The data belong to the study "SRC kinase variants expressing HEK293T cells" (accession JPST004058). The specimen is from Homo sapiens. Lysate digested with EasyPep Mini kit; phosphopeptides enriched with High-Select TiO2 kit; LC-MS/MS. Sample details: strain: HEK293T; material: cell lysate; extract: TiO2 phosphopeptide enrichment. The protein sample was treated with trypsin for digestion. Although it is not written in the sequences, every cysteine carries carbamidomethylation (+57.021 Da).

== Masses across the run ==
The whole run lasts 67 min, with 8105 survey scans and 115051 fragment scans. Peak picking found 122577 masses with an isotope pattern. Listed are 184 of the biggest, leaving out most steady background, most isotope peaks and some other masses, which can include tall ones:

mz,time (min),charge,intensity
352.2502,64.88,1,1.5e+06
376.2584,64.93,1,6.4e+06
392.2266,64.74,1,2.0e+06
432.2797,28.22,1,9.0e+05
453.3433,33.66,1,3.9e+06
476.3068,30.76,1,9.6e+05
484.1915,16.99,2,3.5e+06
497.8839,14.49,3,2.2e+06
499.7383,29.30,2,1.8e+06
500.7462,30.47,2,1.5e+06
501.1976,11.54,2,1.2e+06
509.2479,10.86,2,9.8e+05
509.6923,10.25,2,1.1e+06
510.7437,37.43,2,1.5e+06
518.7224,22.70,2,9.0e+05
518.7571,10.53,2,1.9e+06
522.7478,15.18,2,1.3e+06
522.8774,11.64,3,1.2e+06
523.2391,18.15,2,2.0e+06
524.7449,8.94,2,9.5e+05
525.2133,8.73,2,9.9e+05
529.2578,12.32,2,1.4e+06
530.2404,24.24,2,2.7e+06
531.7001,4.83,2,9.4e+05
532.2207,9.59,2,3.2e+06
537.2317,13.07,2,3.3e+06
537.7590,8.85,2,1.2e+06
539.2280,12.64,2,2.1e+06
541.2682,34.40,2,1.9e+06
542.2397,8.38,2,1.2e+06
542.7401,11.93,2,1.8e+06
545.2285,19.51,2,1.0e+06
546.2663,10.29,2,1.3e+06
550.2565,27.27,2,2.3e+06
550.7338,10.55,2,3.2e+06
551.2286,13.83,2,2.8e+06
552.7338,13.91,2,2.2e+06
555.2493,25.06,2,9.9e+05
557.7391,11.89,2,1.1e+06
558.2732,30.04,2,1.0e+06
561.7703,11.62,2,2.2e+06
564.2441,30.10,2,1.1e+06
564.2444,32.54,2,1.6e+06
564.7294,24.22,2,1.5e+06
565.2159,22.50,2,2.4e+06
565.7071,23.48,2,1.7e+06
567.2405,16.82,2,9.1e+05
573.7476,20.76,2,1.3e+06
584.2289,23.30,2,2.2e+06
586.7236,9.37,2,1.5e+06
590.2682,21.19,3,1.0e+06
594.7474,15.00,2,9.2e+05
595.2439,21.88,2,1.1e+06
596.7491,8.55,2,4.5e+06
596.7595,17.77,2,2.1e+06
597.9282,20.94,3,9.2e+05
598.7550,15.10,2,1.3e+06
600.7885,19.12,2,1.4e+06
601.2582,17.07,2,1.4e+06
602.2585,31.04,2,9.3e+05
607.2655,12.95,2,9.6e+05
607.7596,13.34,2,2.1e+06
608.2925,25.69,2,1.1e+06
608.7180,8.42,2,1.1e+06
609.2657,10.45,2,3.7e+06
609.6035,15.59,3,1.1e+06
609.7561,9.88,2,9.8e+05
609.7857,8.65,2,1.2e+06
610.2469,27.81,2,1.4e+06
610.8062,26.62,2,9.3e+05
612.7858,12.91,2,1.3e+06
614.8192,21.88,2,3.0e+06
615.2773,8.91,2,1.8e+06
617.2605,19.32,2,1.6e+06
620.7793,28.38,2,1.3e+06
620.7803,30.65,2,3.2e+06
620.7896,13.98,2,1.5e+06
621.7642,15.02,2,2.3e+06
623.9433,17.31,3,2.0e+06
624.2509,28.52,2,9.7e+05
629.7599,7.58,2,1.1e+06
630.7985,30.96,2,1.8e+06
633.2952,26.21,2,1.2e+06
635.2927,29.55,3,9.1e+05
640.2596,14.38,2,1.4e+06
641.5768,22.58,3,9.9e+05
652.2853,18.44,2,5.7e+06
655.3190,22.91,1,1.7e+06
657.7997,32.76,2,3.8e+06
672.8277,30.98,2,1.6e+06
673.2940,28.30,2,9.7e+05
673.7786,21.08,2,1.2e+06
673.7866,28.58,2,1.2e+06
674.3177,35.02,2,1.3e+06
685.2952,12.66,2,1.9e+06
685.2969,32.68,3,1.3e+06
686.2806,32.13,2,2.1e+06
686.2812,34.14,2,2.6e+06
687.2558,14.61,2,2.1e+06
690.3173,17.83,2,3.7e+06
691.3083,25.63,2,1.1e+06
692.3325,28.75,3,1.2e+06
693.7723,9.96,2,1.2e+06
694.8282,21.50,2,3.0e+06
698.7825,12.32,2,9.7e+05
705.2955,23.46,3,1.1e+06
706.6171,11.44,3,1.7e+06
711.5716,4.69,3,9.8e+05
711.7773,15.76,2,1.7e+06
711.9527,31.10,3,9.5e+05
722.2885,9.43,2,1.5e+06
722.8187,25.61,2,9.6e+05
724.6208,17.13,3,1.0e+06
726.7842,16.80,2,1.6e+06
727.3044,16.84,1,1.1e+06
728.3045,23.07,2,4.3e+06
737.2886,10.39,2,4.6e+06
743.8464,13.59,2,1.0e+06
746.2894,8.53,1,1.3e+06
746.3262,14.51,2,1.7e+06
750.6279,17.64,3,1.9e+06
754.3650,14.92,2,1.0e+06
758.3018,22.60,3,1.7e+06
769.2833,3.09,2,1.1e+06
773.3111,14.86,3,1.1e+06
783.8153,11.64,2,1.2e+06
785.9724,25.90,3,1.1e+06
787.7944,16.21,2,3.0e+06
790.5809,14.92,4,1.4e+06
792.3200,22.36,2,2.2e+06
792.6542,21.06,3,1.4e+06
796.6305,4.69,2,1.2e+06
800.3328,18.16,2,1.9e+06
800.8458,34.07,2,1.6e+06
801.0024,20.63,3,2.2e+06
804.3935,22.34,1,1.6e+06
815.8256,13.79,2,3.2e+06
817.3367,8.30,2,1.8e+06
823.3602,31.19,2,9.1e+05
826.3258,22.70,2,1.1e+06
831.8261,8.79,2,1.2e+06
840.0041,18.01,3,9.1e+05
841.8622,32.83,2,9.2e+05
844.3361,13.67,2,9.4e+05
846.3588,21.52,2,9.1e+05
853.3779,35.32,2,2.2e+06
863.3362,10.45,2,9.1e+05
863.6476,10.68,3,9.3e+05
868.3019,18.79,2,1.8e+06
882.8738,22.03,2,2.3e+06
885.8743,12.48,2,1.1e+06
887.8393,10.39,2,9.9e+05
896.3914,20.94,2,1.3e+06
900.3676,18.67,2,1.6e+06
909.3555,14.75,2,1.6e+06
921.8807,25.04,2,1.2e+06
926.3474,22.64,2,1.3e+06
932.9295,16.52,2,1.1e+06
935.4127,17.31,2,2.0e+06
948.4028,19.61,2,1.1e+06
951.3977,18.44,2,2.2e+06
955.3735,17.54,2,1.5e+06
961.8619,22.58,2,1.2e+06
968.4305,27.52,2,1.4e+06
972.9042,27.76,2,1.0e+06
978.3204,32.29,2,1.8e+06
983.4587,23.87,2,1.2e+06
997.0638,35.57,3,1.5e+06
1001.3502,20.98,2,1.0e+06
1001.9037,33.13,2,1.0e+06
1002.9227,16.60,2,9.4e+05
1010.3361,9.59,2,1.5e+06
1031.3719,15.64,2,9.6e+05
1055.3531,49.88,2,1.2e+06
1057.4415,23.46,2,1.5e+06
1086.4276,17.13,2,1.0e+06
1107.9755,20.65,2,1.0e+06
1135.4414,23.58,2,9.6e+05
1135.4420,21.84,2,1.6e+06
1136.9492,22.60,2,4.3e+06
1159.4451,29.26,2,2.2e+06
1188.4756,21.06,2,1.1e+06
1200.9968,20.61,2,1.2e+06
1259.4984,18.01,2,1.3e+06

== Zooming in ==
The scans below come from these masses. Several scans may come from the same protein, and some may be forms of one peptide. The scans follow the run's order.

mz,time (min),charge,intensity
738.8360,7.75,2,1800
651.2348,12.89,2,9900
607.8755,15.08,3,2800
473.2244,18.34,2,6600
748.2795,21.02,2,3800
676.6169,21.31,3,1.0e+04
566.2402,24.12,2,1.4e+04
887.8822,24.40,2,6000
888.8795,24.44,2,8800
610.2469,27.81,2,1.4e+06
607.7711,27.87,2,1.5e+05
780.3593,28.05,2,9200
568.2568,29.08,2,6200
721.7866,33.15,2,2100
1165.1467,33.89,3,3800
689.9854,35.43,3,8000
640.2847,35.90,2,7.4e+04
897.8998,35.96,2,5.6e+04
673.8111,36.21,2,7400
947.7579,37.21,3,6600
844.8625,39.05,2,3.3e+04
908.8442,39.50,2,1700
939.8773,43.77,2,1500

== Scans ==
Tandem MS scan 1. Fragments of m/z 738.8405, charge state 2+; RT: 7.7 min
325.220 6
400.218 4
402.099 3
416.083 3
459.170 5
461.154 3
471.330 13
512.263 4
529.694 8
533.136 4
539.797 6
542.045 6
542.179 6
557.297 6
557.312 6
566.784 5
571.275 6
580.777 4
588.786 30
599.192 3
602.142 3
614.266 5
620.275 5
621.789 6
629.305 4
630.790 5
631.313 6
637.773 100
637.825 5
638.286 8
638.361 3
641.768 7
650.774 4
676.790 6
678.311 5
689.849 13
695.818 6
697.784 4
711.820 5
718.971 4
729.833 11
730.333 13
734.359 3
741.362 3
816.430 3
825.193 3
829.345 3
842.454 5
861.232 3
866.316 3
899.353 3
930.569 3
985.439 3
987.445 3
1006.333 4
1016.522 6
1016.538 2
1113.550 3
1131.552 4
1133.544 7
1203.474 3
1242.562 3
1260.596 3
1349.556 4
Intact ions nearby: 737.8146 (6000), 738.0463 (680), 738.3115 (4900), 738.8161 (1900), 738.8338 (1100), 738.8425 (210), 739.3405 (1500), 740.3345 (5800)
Peptide call: SEEDSSY[Phospho]KPVKK
Probability correct: 90%
Next best: none found
From: Nipped-B-like protein (NIPBL, Q6KC79)
Fragment annotation:
b4: 461.154
y4: 471.330
y10-H2O^2: 621.789
y10^2: 630.790
p-H3PO4^2: 689.849
p-H2O^2: 729.833
p-NH3^2: 730.333
y6: 842.454
b8: 1006.333
y8: 1016.522
y9-H2O: 1113.550
y9: 1131.552
y10-H2O: 1242.562
y10: 1260.596

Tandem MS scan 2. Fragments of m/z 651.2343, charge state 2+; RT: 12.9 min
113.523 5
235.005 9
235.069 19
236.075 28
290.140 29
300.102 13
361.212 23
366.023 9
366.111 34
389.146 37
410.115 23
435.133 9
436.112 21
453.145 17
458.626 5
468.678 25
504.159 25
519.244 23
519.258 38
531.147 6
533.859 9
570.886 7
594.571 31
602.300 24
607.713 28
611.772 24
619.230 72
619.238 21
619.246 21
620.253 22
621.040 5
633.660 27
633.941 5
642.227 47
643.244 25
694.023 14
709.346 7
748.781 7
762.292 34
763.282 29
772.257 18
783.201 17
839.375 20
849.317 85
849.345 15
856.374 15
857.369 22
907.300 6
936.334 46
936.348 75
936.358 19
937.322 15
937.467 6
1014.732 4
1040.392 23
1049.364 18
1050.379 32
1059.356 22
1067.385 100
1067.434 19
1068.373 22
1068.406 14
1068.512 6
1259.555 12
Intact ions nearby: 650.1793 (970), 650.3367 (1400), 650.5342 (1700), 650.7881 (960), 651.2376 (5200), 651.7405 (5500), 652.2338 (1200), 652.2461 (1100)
Peptide call: SM[Oxidation]MSSY[Phospho]SAADR
Probability correct: 98%
Next best: none found
From: Protein SON (SON, P18583)
Fragment annotation:
b3: 366.111
b4-CH4SO: 389.146
b4-H2O: 435.133
b4: 453.145
y8^2: 468.678
y5: 519.258
y10^2: 607.713
p-CH4SO^2: 619.230
p-H2O^2: 642.227
y6: 762.292
b6: 783.201
y7: 849.317
y8: 936.348
y9-H2O: 1049.364
y9-NH3: 1050.379
y9: 1067.385

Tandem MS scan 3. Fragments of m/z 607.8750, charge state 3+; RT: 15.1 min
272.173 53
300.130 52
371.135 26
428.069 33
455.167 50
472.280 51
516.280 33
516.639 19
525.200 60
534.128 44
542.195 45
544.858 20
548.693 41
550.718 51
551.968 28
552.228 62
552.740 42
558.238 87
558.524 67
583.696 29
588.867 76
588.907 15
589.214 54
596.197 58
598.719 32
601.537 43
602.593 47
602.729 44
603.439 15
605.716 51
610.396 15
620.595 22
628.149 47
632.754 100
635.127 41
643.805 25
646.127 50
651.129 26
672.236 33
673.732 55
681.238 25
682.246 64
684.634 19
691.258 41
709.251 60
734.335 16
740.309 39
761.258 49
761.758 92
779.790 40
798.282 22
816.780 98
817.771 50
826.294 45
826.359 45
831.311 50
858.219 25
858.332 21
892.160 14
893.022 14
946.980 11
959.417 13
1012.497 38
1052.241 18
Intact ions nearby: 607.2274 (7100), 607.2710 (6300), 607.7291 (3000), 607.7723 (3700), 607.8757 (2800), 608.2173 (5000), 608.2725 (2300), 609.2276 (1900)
Peptide call: GDQCCY[Phospho]SHS[Phospho]PPTPR
Probability correct: 30%
Next best: GDQCCY[Phospho]SHSPPT[Phospho]PR (30%); GDQCCYS[Phospho]HSPPT[Phospho]PR (10%); GDQCCYSHS[Phospho]PPT[Phospho]PR (10%)
The site of the modification is ambiguous.
From: tRNA (guanine(26)-N(2))-dimethyltransferase (TRMT1, Q9NXH9), if the peptide is right
Fragment annotation for the leading candidate:
y2: 272.173
y9-H3PO4^2: 552.228
y13^3: 588.867
b9^2: 628.149
y10-H2O^2: 672.236
y10^2: 681.238
y6: 734.335
y11^2: 761.258
y12-NH3^2: 816.780

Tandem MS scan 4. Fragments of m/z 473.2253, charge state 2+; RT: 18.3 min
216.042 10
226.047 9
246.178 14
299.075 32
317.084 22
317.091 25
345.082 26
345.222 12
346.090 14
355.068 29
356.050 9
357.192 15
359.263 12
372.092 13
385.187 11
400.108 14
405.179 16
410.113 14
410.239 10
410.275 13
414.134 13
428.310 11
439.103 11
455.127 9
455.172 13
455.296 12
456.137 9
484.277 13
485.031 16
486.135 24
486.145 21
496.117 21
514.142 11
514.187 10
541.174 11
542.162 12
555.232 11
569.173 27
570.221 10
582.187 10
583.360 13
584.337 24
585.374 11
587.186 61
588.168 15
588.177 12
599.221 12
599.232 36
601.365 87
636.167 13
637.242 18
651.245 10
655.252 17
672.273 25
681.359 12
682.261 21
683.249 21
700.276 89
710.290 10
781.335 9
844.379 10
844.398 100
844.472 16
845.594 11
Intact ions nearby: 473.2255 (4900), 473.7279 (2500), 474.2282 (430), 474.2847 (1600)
Peptide call: TY[Phospho]QNLVK
Probability correct: 90%
Next best: none found
From: PH-interacting protein (PHIP, Q8WWQ0)
Fragment annotation:
imm. Y(ph): 216.042
y2: 246.178
a2: 317.091
b2: 345.082
y3: 359.263
int(Y[Phospho]Q): 372.092
b3-H2O: 455.127
y4-H2O: 455.296
int(Y[Phospho]QN): 486.135
b4-H2O: 569.173
y5-NH3: 584.337
b4: 587.186
int(Y[Phospho]QNL): 599.221
y5: 601.365
a5: 672.273
b5-H2O: 682.261
b5-NH3: 683.249
b5: 700.276
b6-H2O: 781.335
y6: 844.398

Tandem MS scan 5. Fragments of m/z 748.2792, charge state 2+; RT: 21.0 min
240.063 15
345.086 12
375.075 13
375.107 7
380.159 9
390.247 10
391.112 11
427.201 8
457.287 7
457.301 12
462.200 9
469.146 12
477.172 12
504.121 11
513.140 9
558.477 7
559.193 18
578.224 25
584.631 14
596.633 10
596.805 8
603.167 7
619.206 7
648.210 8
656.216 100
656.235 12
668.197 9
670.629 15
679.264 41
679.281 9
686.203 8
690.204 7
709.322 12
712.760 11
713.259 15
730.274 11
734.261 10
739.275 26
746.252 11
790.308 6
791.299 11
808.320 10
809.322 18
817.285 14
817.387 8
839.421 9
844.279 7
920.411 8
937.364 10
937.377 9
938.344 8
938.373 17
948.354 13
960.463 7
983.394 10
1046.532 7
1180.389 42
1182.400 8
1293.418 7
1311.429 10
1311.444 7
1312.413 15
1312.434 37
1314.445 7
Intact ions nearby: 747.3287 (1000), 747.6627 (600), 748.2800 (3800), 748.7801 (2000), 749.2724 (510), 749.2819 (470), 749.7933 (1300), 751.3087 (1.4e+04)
Peptide call: AIMY[Phospho]EETTY[Phospho]SK
Probability correct: 99%
Next best: none found
From: DNA mismatch repair protein Msh6 (MSH6, P52701)
Fragment annotation:
y3: 477.172
int(MY[Phospho]E): 504.121
b4: 559.193
y4: 578.224
int(Y[Phospho]EET): 603.167
y9^2: 656.216
y5: 679.264
y10^2: 712.760
y10^2 iso1: 713.259
p-H2O^2: 739.275
y6-H2O: 790.308
y6-NH3: 791.299
y6: 808.320
b6: 817.285
y7: 937.364
y8: 1180.389
y9-H2O: 1293.418
y9: 1311.429

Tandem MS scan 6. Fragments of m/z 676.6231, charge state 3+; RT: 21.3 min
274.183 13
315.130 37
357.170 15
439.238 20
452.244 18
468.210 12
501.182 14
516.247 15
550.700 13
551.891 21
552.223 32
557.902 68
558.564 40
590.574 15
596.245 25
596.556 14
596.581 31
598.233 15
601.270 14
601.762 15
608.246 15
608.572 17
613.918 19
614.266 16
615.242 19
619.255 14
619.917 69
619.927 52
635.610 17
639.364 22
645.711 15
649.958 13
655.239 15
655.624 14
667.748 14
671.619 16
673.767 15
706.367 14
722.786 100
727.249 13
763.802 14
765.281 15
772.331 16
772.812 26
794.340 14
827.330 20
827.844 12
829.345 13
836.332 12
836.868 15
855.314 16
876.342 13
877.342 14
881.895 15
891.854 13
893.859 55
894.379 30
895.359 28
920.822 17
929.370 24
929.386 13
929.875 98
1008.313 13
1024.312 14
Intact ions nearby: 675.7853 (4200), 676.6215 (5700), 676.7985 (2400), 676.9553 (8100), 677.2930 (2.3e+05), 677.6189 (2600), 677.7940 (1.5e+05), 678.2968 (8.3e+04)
Peptide call: AVADQVY[Phospho]GDQDM[Oxidation]HEVVR
Probability correct: 99%
Next best: none found
From: OTU domain-containing protein 5 (OTUD5, Q96G74)
Fragment annotation:
y2: 274.183
int(ADQ): 315.130
b4: 357.170
b5-NH3: 468.210
y10^2: 601.270
y15^3: 619.917
y5: 639.364
y11^2: 722.786
y12-NH3^2: 763.802
y12^2: 772.331
b7: 827.330
y13-NH3^2: 827.844
y13^2: 836.332
y14^2: 893.859
y15^2: 929.370

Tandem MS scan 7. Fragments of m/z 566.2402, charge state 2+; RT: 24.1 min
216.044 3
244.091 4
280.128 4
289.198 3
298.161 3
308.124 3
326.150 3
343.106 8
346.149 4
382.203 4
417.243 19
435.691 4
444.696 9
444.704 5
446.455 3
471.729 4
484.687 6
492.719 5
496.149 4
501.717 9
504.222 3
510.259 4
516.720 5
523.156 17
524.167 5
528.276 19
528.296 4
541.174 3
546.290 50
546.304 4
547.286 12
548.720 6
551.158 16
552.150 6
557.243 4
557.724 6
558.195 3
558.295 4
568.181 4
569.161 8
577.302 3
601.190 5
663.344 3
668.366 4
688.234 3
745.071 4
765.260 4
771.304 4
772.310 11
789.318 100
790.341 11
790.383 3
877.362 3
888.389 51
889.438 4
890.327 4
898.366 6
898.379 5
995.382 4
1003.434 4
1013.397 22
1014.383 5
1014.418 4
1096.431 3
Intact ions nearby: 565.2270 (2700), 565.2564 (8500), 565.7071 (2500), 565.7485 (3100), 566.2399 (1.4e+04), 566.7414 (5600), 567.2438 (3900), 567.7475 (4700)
Peptide call: ENVY[Phospho]EELR
Probability correct: 99%
Next best: none found
From: SWI/SNF-related matrix-associated actin-dependent regulator of chromatin subfamily A member 1 (SMARCA1, P28370)
Fragment annotation:
imm. Y(ph): 216.044
b2: 244.091
int(VY[Phospho]): 343.106
y3: 417.243
y6-H2O^2: 435.691
y6^2: 444.696
y7-H2O^2: 492.719
y7^2: 501.717
y4-H2O: 528.276
y4: 546.290
p-H2O^2: 557.243
p-NH3^2: 557.724
b4-H2O: 568.181
b4-NH3: 569.161
int(VY[Phospho]EE): 601.190
y5-H2O: 771.304
y5: 789.318
y6: 888.389

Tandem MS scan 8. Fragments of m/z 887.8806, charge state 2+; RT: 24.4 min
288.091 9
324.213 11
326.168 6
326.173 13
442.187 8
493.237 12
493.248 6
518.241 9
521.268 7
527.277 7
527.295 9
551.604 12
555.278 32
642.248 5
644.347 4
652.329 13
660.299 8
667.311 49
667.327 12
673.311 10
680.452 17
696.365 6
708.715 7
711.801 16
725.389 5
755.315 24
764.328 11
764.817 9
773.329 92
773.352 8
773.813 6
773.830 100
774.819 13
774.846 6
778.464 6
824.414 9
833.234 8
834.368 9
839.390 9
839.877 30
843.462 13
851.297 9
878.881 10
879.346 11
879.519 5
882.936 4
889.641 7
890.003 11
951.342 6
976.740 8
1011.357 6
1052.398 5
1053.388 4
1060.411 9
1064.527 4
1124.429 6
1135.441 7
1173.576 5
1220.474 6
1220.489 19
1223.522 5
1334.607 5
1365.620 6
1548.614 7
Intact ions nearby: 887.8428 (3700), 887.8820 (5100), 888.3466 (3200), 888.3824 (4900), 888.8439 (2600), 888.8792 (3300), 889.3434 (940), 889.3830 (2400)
Peptide call: TQPDLPATTY[Phospho]DSETR
Probability correct: 85%
Next best: none found
From: E3 ubiquitin-protein ligase RFWD3 (RFWD3, Q6PCD5)
Fragment annotation:
int(PDL): 326.173
b4: 442.187
b5: 555.278
b6: 652.329
y13-H2O^2: 764.328
y13-NH3^2: 764.817
y13^2: 773.329
y13^2 iso1: 773.830
b8: 824.414
p-H2O^2: 878.881
y7: 951.342
y8: 1052.398
y10: 1220.489

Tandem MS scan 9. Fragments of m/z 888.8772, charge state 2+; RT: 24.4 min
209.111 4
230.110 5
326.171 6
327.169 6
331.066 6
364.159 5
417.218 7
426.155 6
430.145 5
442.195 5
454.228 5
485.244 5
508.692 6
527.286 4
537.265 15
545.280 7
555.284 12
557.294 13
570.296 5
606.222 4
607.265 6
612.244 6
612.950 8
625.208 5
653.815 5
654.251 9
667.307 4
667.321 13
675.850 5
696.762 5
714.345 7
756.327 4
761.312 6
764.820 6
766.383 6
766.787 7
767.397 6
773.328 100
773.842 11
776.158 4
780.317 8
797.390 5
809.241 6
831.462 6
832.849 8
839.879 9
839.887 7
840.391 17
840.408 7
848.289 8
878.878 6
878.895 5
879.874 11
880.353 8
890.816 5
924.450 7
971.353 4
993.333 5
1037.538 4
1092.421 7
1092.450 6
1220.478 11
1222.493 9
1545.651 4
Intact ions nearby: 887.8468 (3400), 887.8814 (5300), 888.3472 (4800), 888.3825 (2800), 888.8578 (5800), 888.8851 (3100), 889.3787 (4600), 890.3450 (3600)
Peptide call: no peptide assigned

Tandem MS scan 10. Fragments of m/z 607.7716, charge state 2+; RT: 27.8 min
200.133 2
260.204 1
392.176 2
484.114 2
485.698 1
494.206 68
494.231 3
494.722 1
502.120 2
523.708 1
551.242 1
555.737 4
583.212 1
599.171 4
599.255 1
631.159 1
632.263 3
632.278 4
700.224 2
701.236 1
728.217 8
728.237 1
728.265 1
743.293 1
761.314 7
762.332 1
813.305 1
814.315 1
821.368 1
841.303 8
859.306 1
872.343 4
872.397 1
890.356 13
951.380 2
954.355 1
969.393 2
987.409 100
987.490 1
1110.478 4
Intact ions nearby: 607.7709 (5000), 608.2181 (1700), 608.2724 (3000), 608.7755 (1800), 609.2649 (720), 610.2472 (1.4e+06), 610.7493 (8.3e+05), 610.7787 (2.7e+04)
Peptide call: NLPEEY[Phospho]ELK
Probability correct: 99%
Next best: none found
From: DNA mismatch repair protein Msh6 (MSH6, P52701)
Fragment annotation:
int(EEY[Phospho]-H2O): 484.114
y7-NH3^2: 485.698
y7^2: 494.206
int(EEY[Phospho]): 502.120
p-NH3^2: 599.255
y4: 632.263
int(PEEY[Phospho]E): 728.217
y5: 761.314
int(PEEY[Phospho]EL): 841.303
y6-H2O: 872.343
y6: 890.356
y7-H2O: 969.393
y7: 987.409

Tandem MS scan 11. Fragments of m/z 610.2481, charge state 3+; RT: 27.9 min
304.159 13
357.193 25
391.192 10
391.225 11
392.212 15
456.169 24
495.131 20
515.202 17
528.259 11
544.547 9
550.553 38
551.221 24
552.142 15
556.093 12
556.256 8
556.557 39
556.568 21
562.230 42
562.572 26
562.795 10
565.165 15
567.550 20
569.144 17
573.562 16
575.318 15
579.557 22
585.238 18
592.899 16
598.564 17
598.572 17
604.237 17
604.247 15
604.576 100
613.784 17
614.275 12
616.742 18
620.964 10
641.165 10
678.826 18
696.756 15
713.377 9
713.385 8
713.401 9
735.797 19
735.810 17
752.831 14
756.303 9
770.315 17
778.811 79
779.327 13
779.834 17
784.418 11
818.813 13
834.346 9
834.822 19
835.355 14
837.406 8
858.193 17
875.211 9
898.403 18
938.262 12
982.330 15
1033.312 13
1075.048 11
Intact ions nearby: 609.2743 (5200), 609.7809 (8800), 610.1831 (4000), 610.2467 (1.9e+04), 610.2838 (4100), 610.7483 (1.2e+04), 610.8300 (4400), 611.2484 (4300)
Peptide call: GSQSY[Phospho]Y[Phospho]TVAHAISER
Probability correct: 75%
Next best: GSQS[Phospho]YY[Phospho]TVAHAISER (5%)
The site of the modification is ambiguous.
From: SWI/SNF-related matrix-associated actin-dependent regulator of chromatin subfamily A member 2 (SMARCA2, P51531), if the peptide is right
Fragment annotation for the leading candidate:
y2: 304.159
y3: 391.192
y7^2: 392.212
y13^3: 562.230
y5: 575.318
p-H2O^3: 604.247
p-NH3^3: 604.576
y10^2: 613.784
y12^2: 778.811
b14-H2O^2: 818.813

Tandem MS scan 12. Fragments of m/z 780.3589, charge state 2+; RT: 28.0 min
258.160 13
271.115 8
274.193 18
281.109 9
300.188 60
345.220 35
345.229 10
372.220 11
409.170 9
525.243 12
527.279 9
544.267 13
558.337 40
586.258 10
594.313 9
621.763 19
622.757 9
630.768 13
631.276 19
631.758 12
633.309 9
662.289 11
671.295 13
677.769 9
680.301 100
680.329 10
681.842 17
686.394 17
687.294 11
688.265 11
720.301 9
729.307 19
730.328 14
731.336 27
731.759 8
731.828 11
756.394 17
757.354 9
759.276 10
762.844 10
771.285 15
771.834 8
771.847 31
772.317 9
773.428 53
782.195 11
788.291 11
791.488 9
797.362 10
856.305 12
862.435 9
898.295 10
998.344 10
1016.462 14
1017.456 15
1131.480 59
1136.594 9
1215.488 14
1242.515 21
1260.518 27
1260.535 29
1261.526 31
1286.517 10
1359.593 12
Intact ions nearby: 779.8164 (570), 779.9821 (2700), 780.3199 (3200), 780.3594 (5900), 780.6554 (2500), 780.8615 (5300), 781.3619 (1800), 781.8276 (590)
Peptide call: SLVEDY[Phospho]SQNVAVR
Probability correct: 99%
Next best: none found
From: DNA mismatch repair protein Msh6 (MSH6, P52701)
Fragment annotation:
b3: 300.188
y3: 345.229
b5: 544.267
y5: 558.337
y10-H2O^2: 621.763
y10^2: 630.768
y11-H2O^2: 671.295
y11^2: 680.301
y6: 686.394
y7-NH3: 756.394
p-NH3^2: 771.847
y7: 773.428
b7-H2O: 856.305
y8: 1016.462
y9: 1131.480
b10: 1215.488
y10-H2O: 1242.515
y10: 1260.518
y10 iso1: 1261.526
b11: 1286.517
y11: 1359.593

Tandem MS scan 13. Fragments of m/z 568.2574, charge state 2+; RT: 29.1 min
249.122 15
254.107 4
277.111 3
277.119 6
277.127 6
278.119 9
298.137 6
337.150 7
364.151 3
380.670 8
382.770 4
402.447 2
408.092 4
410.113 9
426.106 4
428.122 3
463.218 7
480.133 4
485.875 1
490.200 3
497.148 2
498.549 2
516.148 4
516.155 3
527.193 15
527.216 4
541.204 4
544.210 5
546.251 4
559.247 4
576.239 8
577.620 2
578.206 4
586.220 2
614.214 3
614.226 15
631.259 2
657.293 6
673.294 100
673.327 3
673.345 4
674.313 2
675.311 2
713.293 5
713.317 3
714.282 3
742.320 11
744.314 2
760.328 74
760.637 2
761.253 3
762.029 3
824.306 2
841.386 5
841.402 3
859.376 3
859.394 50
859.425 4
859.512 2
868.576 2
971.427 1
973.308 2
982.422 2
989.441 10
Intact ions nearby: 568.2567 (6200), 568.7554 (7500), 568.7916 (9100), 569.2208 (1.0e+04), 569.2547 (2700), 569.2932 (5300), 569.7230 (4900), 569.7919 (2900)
Peptide call: FEVSPSY[Phospho]VK
Probability correct: 99%
Next best: none found
From: SWI/SNF-related matrix-associated actin-dependent regulator of chromatin subfamily A member 1 (SMARCA1, P28370)
Fragment annotation:
a2: 249.122
b2: 277.119
y5^2: 337.150
y6^2: 380.670
int(PSY[Phospho]-H2O): 410.113
int(PSY[Phospho]): 428.122
b4: 463.218
int(PSY[Phospho]V): 527.193
p-H2O^2: 559.247
y4: 576.239
y5: 673.294
y6-H2O: 742.320
y6: 760.328
y7-H2O: 841.386
y7: 859.394

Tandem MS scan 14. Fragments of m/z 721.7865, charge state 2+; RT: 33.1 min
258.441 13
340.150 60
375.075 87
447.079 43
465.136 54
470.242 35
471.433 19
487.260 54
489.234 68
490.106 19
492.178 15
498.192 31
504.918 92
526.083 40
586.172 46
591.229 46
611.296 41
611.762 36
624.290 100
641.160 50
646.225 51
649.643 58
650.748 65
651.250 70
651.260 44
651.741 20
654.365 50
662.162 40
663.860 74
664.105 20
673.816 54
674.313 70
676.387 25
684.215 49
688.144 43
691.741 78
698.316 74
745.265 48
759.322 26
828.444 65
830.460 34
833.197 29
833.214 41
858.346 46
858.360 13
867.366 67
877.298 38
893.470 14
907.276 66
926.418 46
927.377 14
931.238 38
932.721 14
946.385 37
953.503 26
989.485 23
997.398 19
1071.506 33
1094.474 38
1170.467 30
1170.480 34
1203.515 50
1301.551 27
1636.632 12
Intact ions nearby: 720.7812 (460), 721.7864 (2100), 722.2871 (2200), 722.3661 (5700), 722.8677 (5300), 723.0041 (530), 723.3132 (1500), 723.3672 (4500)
Peptide call: AAMY[Phospho]DIISS[Phospho]PSK
Probability correct: 75%
Next best: AAMY[Phospho]DIISSPS[Phospho]K (15%)
The site of the modification is ambiguous.
From: Nipped-B-like protein (NIPBL, Q6KC79)
Fragment annotation for the leading candidate:
y5-H3PO4: 487.260
y4: 498.192
y10^2: 650.748
y10^2 iso1: 651.250
y6: 698.316
b6: 745.265
y8-H3PO4: 828.444
b7: 858.346
y8: 926.418
b8-H2O: 927.377

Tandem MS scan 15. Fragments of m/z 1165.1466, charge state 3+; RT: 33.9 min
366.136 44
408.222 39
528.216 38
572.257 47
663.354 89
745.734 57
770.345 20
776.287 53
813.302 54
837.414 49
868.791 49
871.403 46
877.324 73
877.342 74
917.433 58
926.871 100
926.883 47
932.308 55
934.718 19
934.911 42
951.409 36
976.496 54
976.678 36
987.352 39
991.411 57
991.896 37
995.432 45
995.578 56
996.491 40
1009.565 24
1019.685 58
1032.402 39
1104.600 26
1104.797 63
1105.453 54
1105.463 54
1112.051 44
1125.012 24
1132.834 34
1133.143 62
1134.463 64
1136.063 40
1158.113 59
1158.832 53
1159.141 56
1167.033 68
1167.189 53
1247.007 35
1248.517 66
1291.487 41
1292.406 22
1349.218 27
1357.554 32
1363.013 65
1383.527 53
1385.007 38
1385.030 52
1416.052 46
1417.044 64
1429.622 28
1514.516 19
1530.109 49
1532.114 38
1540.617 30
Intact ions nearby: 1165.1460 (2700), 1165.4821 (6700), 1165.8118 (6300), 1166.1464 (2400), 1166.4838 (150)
Peptide call: [Gln->pyro-Glu]-QAPGVGAVGGGS[Phospho]PEREEVGAGYNSEDEY[Phospho]EAAAAR
Probability correct: 40%
Next best: [Gln->pyro-Glu]-QAPGVGAVGGGS[Phospho]PEREEVGAGY[Phospho]NSEDEYEAAAAR (15%)
The site of the modification is ambiguous.
From: OTU domain-containing protein 5 (OTUD5, Q96G74), if the peptide is right
Fragment annotation for the leading candidate:
b8: 663.354
y13-NH3^2: 776.287
y14^2: 813.302
y16^2: 877.342
y17^2: 926.871
b20^2: 934.911
y18^2: 991.411
p-H2O^3: 1159.141
y22^2: 1247.007
y11: 1291.487
y26^2: 1416.052

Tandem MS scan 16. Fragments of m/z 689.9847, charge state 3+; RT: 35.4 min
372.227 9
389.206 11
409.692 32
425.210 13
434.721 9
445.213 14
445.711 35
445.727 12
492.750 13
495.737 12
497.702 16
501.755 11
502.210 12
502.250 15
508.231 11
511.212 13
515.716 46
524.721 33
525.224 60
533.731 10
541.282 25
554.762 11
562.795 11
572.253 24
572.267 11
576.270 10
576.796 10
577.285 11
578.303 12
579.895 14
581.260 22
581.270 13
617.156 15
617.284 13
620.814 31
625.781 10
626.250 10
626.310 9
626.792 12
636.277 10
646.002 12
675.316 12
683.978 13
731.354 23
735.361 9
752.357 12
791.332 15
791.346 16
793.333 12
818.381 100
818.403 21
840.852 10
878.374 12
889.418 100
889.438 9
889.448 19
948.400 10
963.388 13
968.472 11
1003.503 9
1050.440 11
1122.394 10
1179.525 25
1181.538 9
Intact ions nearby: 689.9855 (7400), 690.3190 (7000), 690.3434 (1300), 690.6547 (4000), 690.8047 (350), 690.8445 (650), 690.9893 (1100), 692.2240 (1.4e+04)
Peptide call: AKS[Phospho]PTPESSTIASY[Phospho]VTLR
Probability correct: 60%
Next best: AKSPT[Phospho]PESSTIASY[Phospho]VTLR (30%)
The site of the modification is ambiguous.
From: Pleckstrin homology domain-containing family A member 5 (PLEKHA5, Q9HAU0)
Fragment annotation for the leading candidate:
y3-NH3: 372.227
int(SSTI): 389.206
y6^2: 409.692
y7^2: 445.213
y8-H2O^2: 492.750
y8^2: 501.755
int(PESST): 502.210
b10-H2O^2: 524.721
b10^2: 533.731
b11-H3PO4^2: 541.282
b12-H3PO4^2: 576.796
b11-H2O^2: 581.260
b12-NH3^2: 617.284
b12^2: 625.781
p-H2O^3: 683.978
y5: 731.354
y13^2: 752.357
b7: 791.332
y6: 818.381
b8: 878.374
y7: 889.418
b10-H3PO4: 968.472
b11: 1179.525

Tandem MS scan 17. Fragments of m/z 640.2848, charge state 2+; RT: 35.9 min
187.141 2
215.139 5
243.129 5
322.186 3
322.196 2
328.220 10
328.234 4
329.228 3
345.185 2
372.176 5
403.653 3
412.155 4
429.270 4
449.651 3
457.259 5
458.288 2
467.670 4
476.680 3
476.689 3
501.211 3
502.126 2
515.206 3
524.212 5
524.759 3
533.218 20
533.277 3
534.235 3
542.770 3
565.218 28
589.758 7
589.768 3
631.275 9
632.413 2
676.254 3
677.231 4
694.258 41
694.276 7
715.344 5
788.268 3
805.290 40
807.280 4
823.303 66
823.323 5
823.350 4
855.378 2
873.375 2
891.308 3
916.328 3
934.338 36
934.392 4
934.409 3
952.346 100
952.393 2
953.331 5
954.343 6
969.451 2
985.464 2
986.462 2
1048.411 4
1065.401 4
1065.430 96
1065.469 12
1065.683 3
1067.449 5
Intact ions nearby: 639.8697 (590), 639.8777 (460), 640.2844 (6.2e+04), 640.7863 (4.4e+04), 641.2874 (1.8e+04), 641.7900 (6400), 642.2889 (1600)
Peptide call: TLLEEEY[Phospho]FR
Probability correct: 99%
Next best: none found
From: DNA mismatch repair protein Msh6 (MSH6, P52701)
Fragment annotation:
a2: 187.141
b2: 215.139
y2: 322.186
b3: 328.220
int(LEE): 372.176
y5^2: 412.155
a4: 429.270
b4: 457.259
y6-H2O^2: 467.670
y6^2: 476.680
y7-H2O^2: 524.212
y7^2: 533.218
y3: 565.218
y8^2: 589.758
p-H2O^2: 631.275
y4-H2O: 676.254
y4-NH3: 677.231
y4: 694.258
b6: 715.344
y5-H2O: 805.290
y5: 823.303
y6-H2O: 934.338
y6: 952.346
y7-NH3: 1048.411
y7: 1065.430

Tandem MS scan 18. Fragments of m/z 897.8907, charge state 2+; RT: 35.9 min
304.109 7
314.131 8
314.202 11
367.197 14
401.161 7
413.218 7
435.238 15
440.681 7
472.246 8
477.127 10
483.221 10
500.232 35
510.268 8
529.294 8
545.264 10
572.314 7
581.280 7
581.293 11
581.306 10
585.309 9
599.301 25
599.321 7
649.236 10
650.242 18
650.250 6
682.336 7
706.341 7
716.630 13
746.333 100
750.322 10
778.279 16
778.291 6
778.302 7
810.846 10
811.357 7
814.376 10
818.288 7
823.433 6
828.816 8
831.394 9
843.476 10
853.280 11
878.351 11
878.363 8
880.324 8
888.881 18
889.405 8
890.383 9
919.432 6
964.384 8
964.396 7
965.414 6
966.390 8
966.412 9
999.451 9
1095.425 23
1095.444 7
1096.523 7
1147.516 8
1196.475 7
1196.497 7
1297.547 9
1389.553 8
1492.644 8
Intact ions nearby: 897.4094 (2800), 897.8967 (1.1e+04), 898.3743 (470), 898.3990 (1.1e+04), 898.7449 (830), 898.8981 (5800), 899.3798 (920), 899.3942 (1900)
Peptide call: SSEPVVTMSVEY[Phospho]QMK
Probability correct: 99%
Next best: none found
From: Protein SON (SON, P18583)
Fragment annotation:
b3: 304.109
int(SEP): 314.131
b4: 401.161
b5: 500.232
b6-H2O: 581.293
b6: 599.301
y4: 649.236
b7-H2O: 682.336
y12^2: 746.333
y5: 778.279
y13^2: 810.846
b8: 831.394
p-H2O^2: 888.881
y7: 964.384
y8: 1095.425
y9: 1196.475
b12: 1389.553

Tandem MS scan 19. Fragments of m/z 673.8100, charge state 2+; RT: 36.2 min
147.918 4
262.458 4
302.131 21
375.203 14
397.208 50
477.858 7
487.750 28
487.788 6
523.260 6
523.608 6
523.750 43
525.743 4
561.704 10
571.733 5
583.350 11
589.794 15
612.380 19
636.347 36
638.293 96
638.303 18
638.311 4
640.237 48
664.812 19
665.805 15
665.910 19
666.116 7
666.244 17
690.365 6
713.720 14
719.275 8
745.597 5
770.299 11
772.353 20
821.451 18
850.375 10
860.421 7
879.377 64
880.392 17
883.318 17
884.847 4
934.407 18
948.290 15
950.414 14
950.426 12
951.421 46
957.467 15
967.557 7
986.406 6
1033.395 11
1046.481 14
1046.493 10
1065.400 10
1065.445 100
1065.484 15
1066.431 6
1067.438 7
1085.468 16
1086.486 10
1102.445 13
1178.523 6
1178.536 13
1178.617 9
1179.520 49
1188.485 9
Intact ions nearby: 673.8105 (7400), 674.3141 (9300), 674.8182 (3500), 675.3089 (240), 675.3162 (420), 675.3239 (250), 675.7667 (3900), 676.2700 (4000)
Peptide call: APLDAY[Phospho]FQVSR
Probability correct: 99%
Next best: none found
From: E3 ubiquitin-protein ligase RFWD3 (RFWD3, Q6PCD5)
Fragment annotation:
int(FQV): 375.203
b4: 397.208
y5: 636.347
y10^2: 638.293
int(PLDAY[Phospho]): 640.237
p-H2O^2: 664.812
y6: 879.377
y7: 950.414
b8: 986.406
y8: 1065.445
b9: 1085.468
y9: 1178.523

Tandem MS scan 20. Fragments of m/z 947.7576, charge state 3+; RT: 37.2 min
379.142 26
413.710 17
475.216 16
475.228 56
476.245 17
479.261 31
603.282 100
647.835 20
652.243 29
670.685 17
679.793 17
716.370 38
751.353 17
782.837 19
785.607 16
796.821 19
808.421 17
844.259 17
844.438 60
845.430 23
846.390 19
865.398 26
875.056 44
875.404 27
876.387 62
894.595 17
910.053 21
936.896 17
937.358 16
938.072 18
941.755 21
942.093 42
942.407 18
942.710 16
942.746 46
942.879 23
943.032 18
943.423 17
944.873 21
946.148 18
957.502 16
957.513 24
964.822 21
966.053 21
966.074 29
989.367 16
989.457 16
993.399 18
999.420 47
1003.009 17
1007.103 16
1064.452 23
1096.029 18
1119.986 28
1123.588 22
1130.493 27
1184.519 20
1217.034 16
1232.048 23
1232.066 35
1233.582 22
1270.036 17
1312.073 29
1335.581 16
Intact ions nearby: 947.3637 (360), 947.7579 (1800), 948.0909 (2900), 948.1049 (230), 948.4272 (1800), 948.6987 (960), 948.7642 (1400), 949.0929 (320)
Peptide call: FACN[Deamidated]GTVIEHPEY[Phospho]GEVIQLQGDQR
Probability correct: 85%
Next best: none found
From: Eukaryotic translation initiation factor 1b (EIF1B, O60739) (or a close relative)
Fragment annotation:
b3: 379.142
y7-H2O^2: 413.710
y4: 475.228
y8^2: 479.261
y5: 603.282
b6: 652.243
y6: 716.370
y7: 844.438
b8-H2O: 846.390
y22^3: 875.056
p-H2O^3: 941.755
p-NH3^3: 942.093
b16^2: 942.879
y8: 957.513
y16^2: 989.457
b17^2: 999.420
b19^2: 1119.986
b10: 1130.493
y21^2: 1232.066
b22^2: 1270.036
y22^2: 1312.073

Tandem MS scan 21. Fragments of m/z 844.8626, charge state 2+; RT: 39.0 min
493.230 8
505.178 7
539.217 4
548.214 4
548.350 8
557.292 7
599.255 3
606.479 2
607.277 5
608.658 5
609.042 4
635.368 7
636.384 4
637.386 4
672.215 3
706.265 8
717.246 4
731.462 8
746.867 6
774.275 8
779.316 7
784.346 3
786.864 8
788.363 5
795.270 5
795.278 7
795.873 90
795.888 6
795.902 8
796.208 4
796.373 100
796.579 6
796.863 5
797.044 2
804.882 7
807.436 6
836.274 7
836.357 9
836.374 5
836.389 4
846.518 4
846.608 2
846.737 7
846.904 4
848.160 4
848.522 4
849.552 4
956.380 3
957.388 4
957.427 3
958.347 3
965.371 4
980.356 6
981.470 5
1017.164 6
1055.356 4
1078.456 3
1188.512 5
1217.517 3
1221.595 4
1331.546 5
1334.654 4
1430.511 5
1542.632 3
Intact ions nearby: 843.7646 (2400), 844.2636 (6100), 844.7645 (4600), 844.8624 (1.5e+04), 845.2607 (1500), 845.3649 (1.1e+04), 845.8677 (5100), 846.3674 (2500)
Peptide call: GMTSESDSIGLT[Phospho]PGEK
Probability correct: 90%
Next best: none found
From: DNA mismatch repair protein Msh6 (MSH6, P52701)
Fragment annotation:
b8: 795.278
p-H3PO4^2: 795.873
p-NH3^2: 836.357
b10: 965.371
y9: 981.470
b11: 1078.456
b15: 1542.632

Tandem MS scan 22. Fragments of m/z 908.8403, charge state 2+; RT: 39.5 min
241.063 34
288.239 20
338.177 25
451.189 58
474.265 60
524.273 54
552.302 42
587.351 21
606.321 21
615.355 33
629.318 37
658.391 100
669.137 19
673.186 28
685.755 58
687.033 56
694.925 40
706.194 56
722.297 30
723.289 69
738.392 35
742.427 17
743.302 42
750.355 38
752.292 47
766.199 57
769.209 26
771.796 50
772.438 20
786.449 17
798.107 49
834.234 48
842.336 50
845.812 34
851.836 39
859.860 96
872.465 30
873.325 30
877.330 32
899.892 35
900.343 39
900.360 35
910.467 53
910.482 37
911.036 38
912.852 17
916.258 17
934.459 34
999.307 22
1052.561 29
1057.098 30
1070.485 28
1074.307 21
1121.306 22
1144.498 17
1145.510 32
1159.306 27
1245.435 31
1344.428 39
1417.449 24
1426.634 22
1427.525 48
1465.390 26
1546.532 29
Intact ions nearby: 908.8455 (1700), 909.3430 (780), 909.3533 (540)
Peptide call: AGFDS[Phospho]DY[Phospho]DQALADIR
Probability correct: 90%
Next best: none found
From: DNA mismatch repair protein Msh6 (MSH6, P52701)
Fragment annotation:
y4: 474.265
y5: 587.351
y6: 658.391
b6: 673.186
y12-H3PO4^2: 722.297
y7: 786.449
p-H3PO4^2: 859.860
y14^2: 873.325
p-NH3^2: 900.343
y9: 1144.498
b9: 1159.306
b11-H3PO4: 1245.435

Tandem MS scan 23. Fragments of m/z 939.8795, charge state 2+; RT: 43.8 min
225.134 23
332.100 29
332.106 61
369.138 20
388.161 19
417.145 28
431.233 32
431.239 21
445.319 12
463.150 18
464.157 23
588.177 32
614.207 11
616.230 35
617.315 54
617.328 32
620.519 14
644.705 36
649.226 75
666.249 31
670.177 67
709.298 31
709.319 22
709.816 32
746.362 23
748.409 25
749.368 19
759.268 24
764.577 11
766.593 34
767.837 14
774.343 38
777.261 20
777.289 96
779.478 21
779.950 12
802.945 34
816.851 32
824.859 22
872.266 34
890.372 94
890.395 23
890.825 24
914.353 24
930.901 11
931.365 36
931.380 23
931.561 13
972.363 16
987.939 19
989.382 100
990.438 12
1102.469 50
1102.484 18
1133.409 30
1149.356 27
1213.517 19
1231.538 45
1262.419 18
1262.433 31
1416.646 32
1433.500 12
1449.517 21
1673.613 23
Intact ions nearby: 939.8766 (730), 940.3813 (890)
Peptide call: DDTMWQLY[Phospho]EWQQR
Probability correct: 99%
Next best: none found
From: Pleckstrin homology domain-containing family A member 5 (PLEKHA5, Q9HAU0)
Fragment annotation:
b3: 332.106
y3: 431.239
b4: 463.150
y4: 617.315
b5: 649.226
y5: 746.362
b6-H2O: 759.268
y10^2: 774.343
b6: 777.289
y11^2: 824.859
b7: 890.372
p-NH3^2: 931.365
y6-NH3: 972.363
y6: 989.382
y7: 1102.469
b8: 1133.409
y8-NH3: 1213.517
b9: 1262.433

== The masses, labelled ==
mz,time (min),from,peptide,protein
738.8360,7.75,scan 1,SEEDSSY[Phospho]KPVKK,NIPBL
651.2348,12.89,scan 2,SM[Oxidation]MSSY[Phospho]SAADR,SON
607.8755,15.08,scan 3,GDQCCY[Phospho]SHS[Phospho]PPTPR (only a guess),"TRMT1, if the peptide is right"
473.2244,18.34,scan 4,TY[Phospho]QNLVK,PHIP
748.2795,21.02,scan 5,AIMY[Phospho]EETTY[Phospho]SK,MSH6
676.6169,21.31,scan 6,AVADQVY[Phospho]GDQDM[Oxidation]HEVVR,OTUD5
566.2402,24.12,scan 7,ENVY[Phospho]EELR,SMARCA1
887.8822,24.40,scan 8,TQPDLPATTY[Phospho]DSETR,RFWD3
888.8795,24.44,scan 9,unassigned,-
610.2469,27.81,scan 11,GSQSY[Phospho]Y[Phospho]TVAHAISER (uncertain),"SMARCA2, if the peptide is right"
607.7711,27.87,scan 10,NLPEEY[Phospho]ELK,MSH6
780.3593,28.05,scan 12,SLVEDY[Phospho]SQNVAVR,MSH6
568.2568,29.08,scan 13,FEVSPSY[Phospho]VK,SMARCA1
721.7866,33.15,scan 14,AAMY[Phospho]DIISS[Phospho]PSK (site uncertain),NIPBL
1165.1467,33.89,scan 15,[Gln->pyro-Glu]-QAPGVGAVGGGS[Phospho]PEREEVGAGYNSEDEY[Phospho]EAAAAR (only a guess),"OTUD5, if the peptide is right"
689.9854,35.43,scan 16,AKS[Phospho]PTPESSTIASY[Phospho]VTLR (site uncertain),PLEKHA5
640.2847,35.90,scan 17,TLLEEEY[Phospho]FR,MSH6
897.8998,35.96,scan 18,SSEPVVTMSVEY[Phospho]QMK,SON
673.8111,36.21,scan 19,APLDAY[Phospho]FQVSR,RFWD3
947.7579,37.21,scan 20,FACN[Deamidated]GTVIEHPEY[Phospho]GEVIQLQGDQR,EIF1B (or a close relative)
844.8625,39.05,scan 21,GMTSESDSIGLT[Phospho]PGEK,MSH6
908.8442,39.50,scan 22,AGFDS[Phospho]DY[Phospho]DQALADIR,MSH6
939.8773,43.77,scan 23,DDTMWQLY[Phospho]EWQQR,PLEKHA5

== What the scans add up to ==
- Scans 1 and 14: 2 peptides of Nipped-B-like protein (NIPBL, Q6KC79). These scans cover residues 342-353 and 1958-1969 of its 2804 residues.
- Scans 2 and 18: 2 peptides of Protein SON (SON, P18583). These scans cover residues 259-273 and 1091-1101 of its 2426 residues.
- Scans 5, 10, 12, 17, 21 and 22: 6 peptides of DNA mismatch repair protein Msh6 (MSH6, P52701). These scans cover residues 636-644, 661-676, 842-852, 931-945, 989-997 and 1251-1263 of its 1360 residues.
- Scans 7 and 13: 2 peptides of SWI/SNF-related matrix-associated actin-dependent regulator of chromatin subfamily A member 1 (SMARCA1, P28370). These scans cover residues 171-179 and 970-977 of its 1042 residues.
- Scans 8 and 19: 2 peptides of E3 ubiquitin-protein ligase RFWD3 (RFWD3, Q6PCD5). These scans cover residues 176-201 of its 774 residues.
- Scans 16 and 23: 2 peptides of Pleckstrin homology domain-containing family A member 5 (PLEKHA5, Q9HAU0). These scans cover residues 497-509 and 853-870 of its 1116 residues.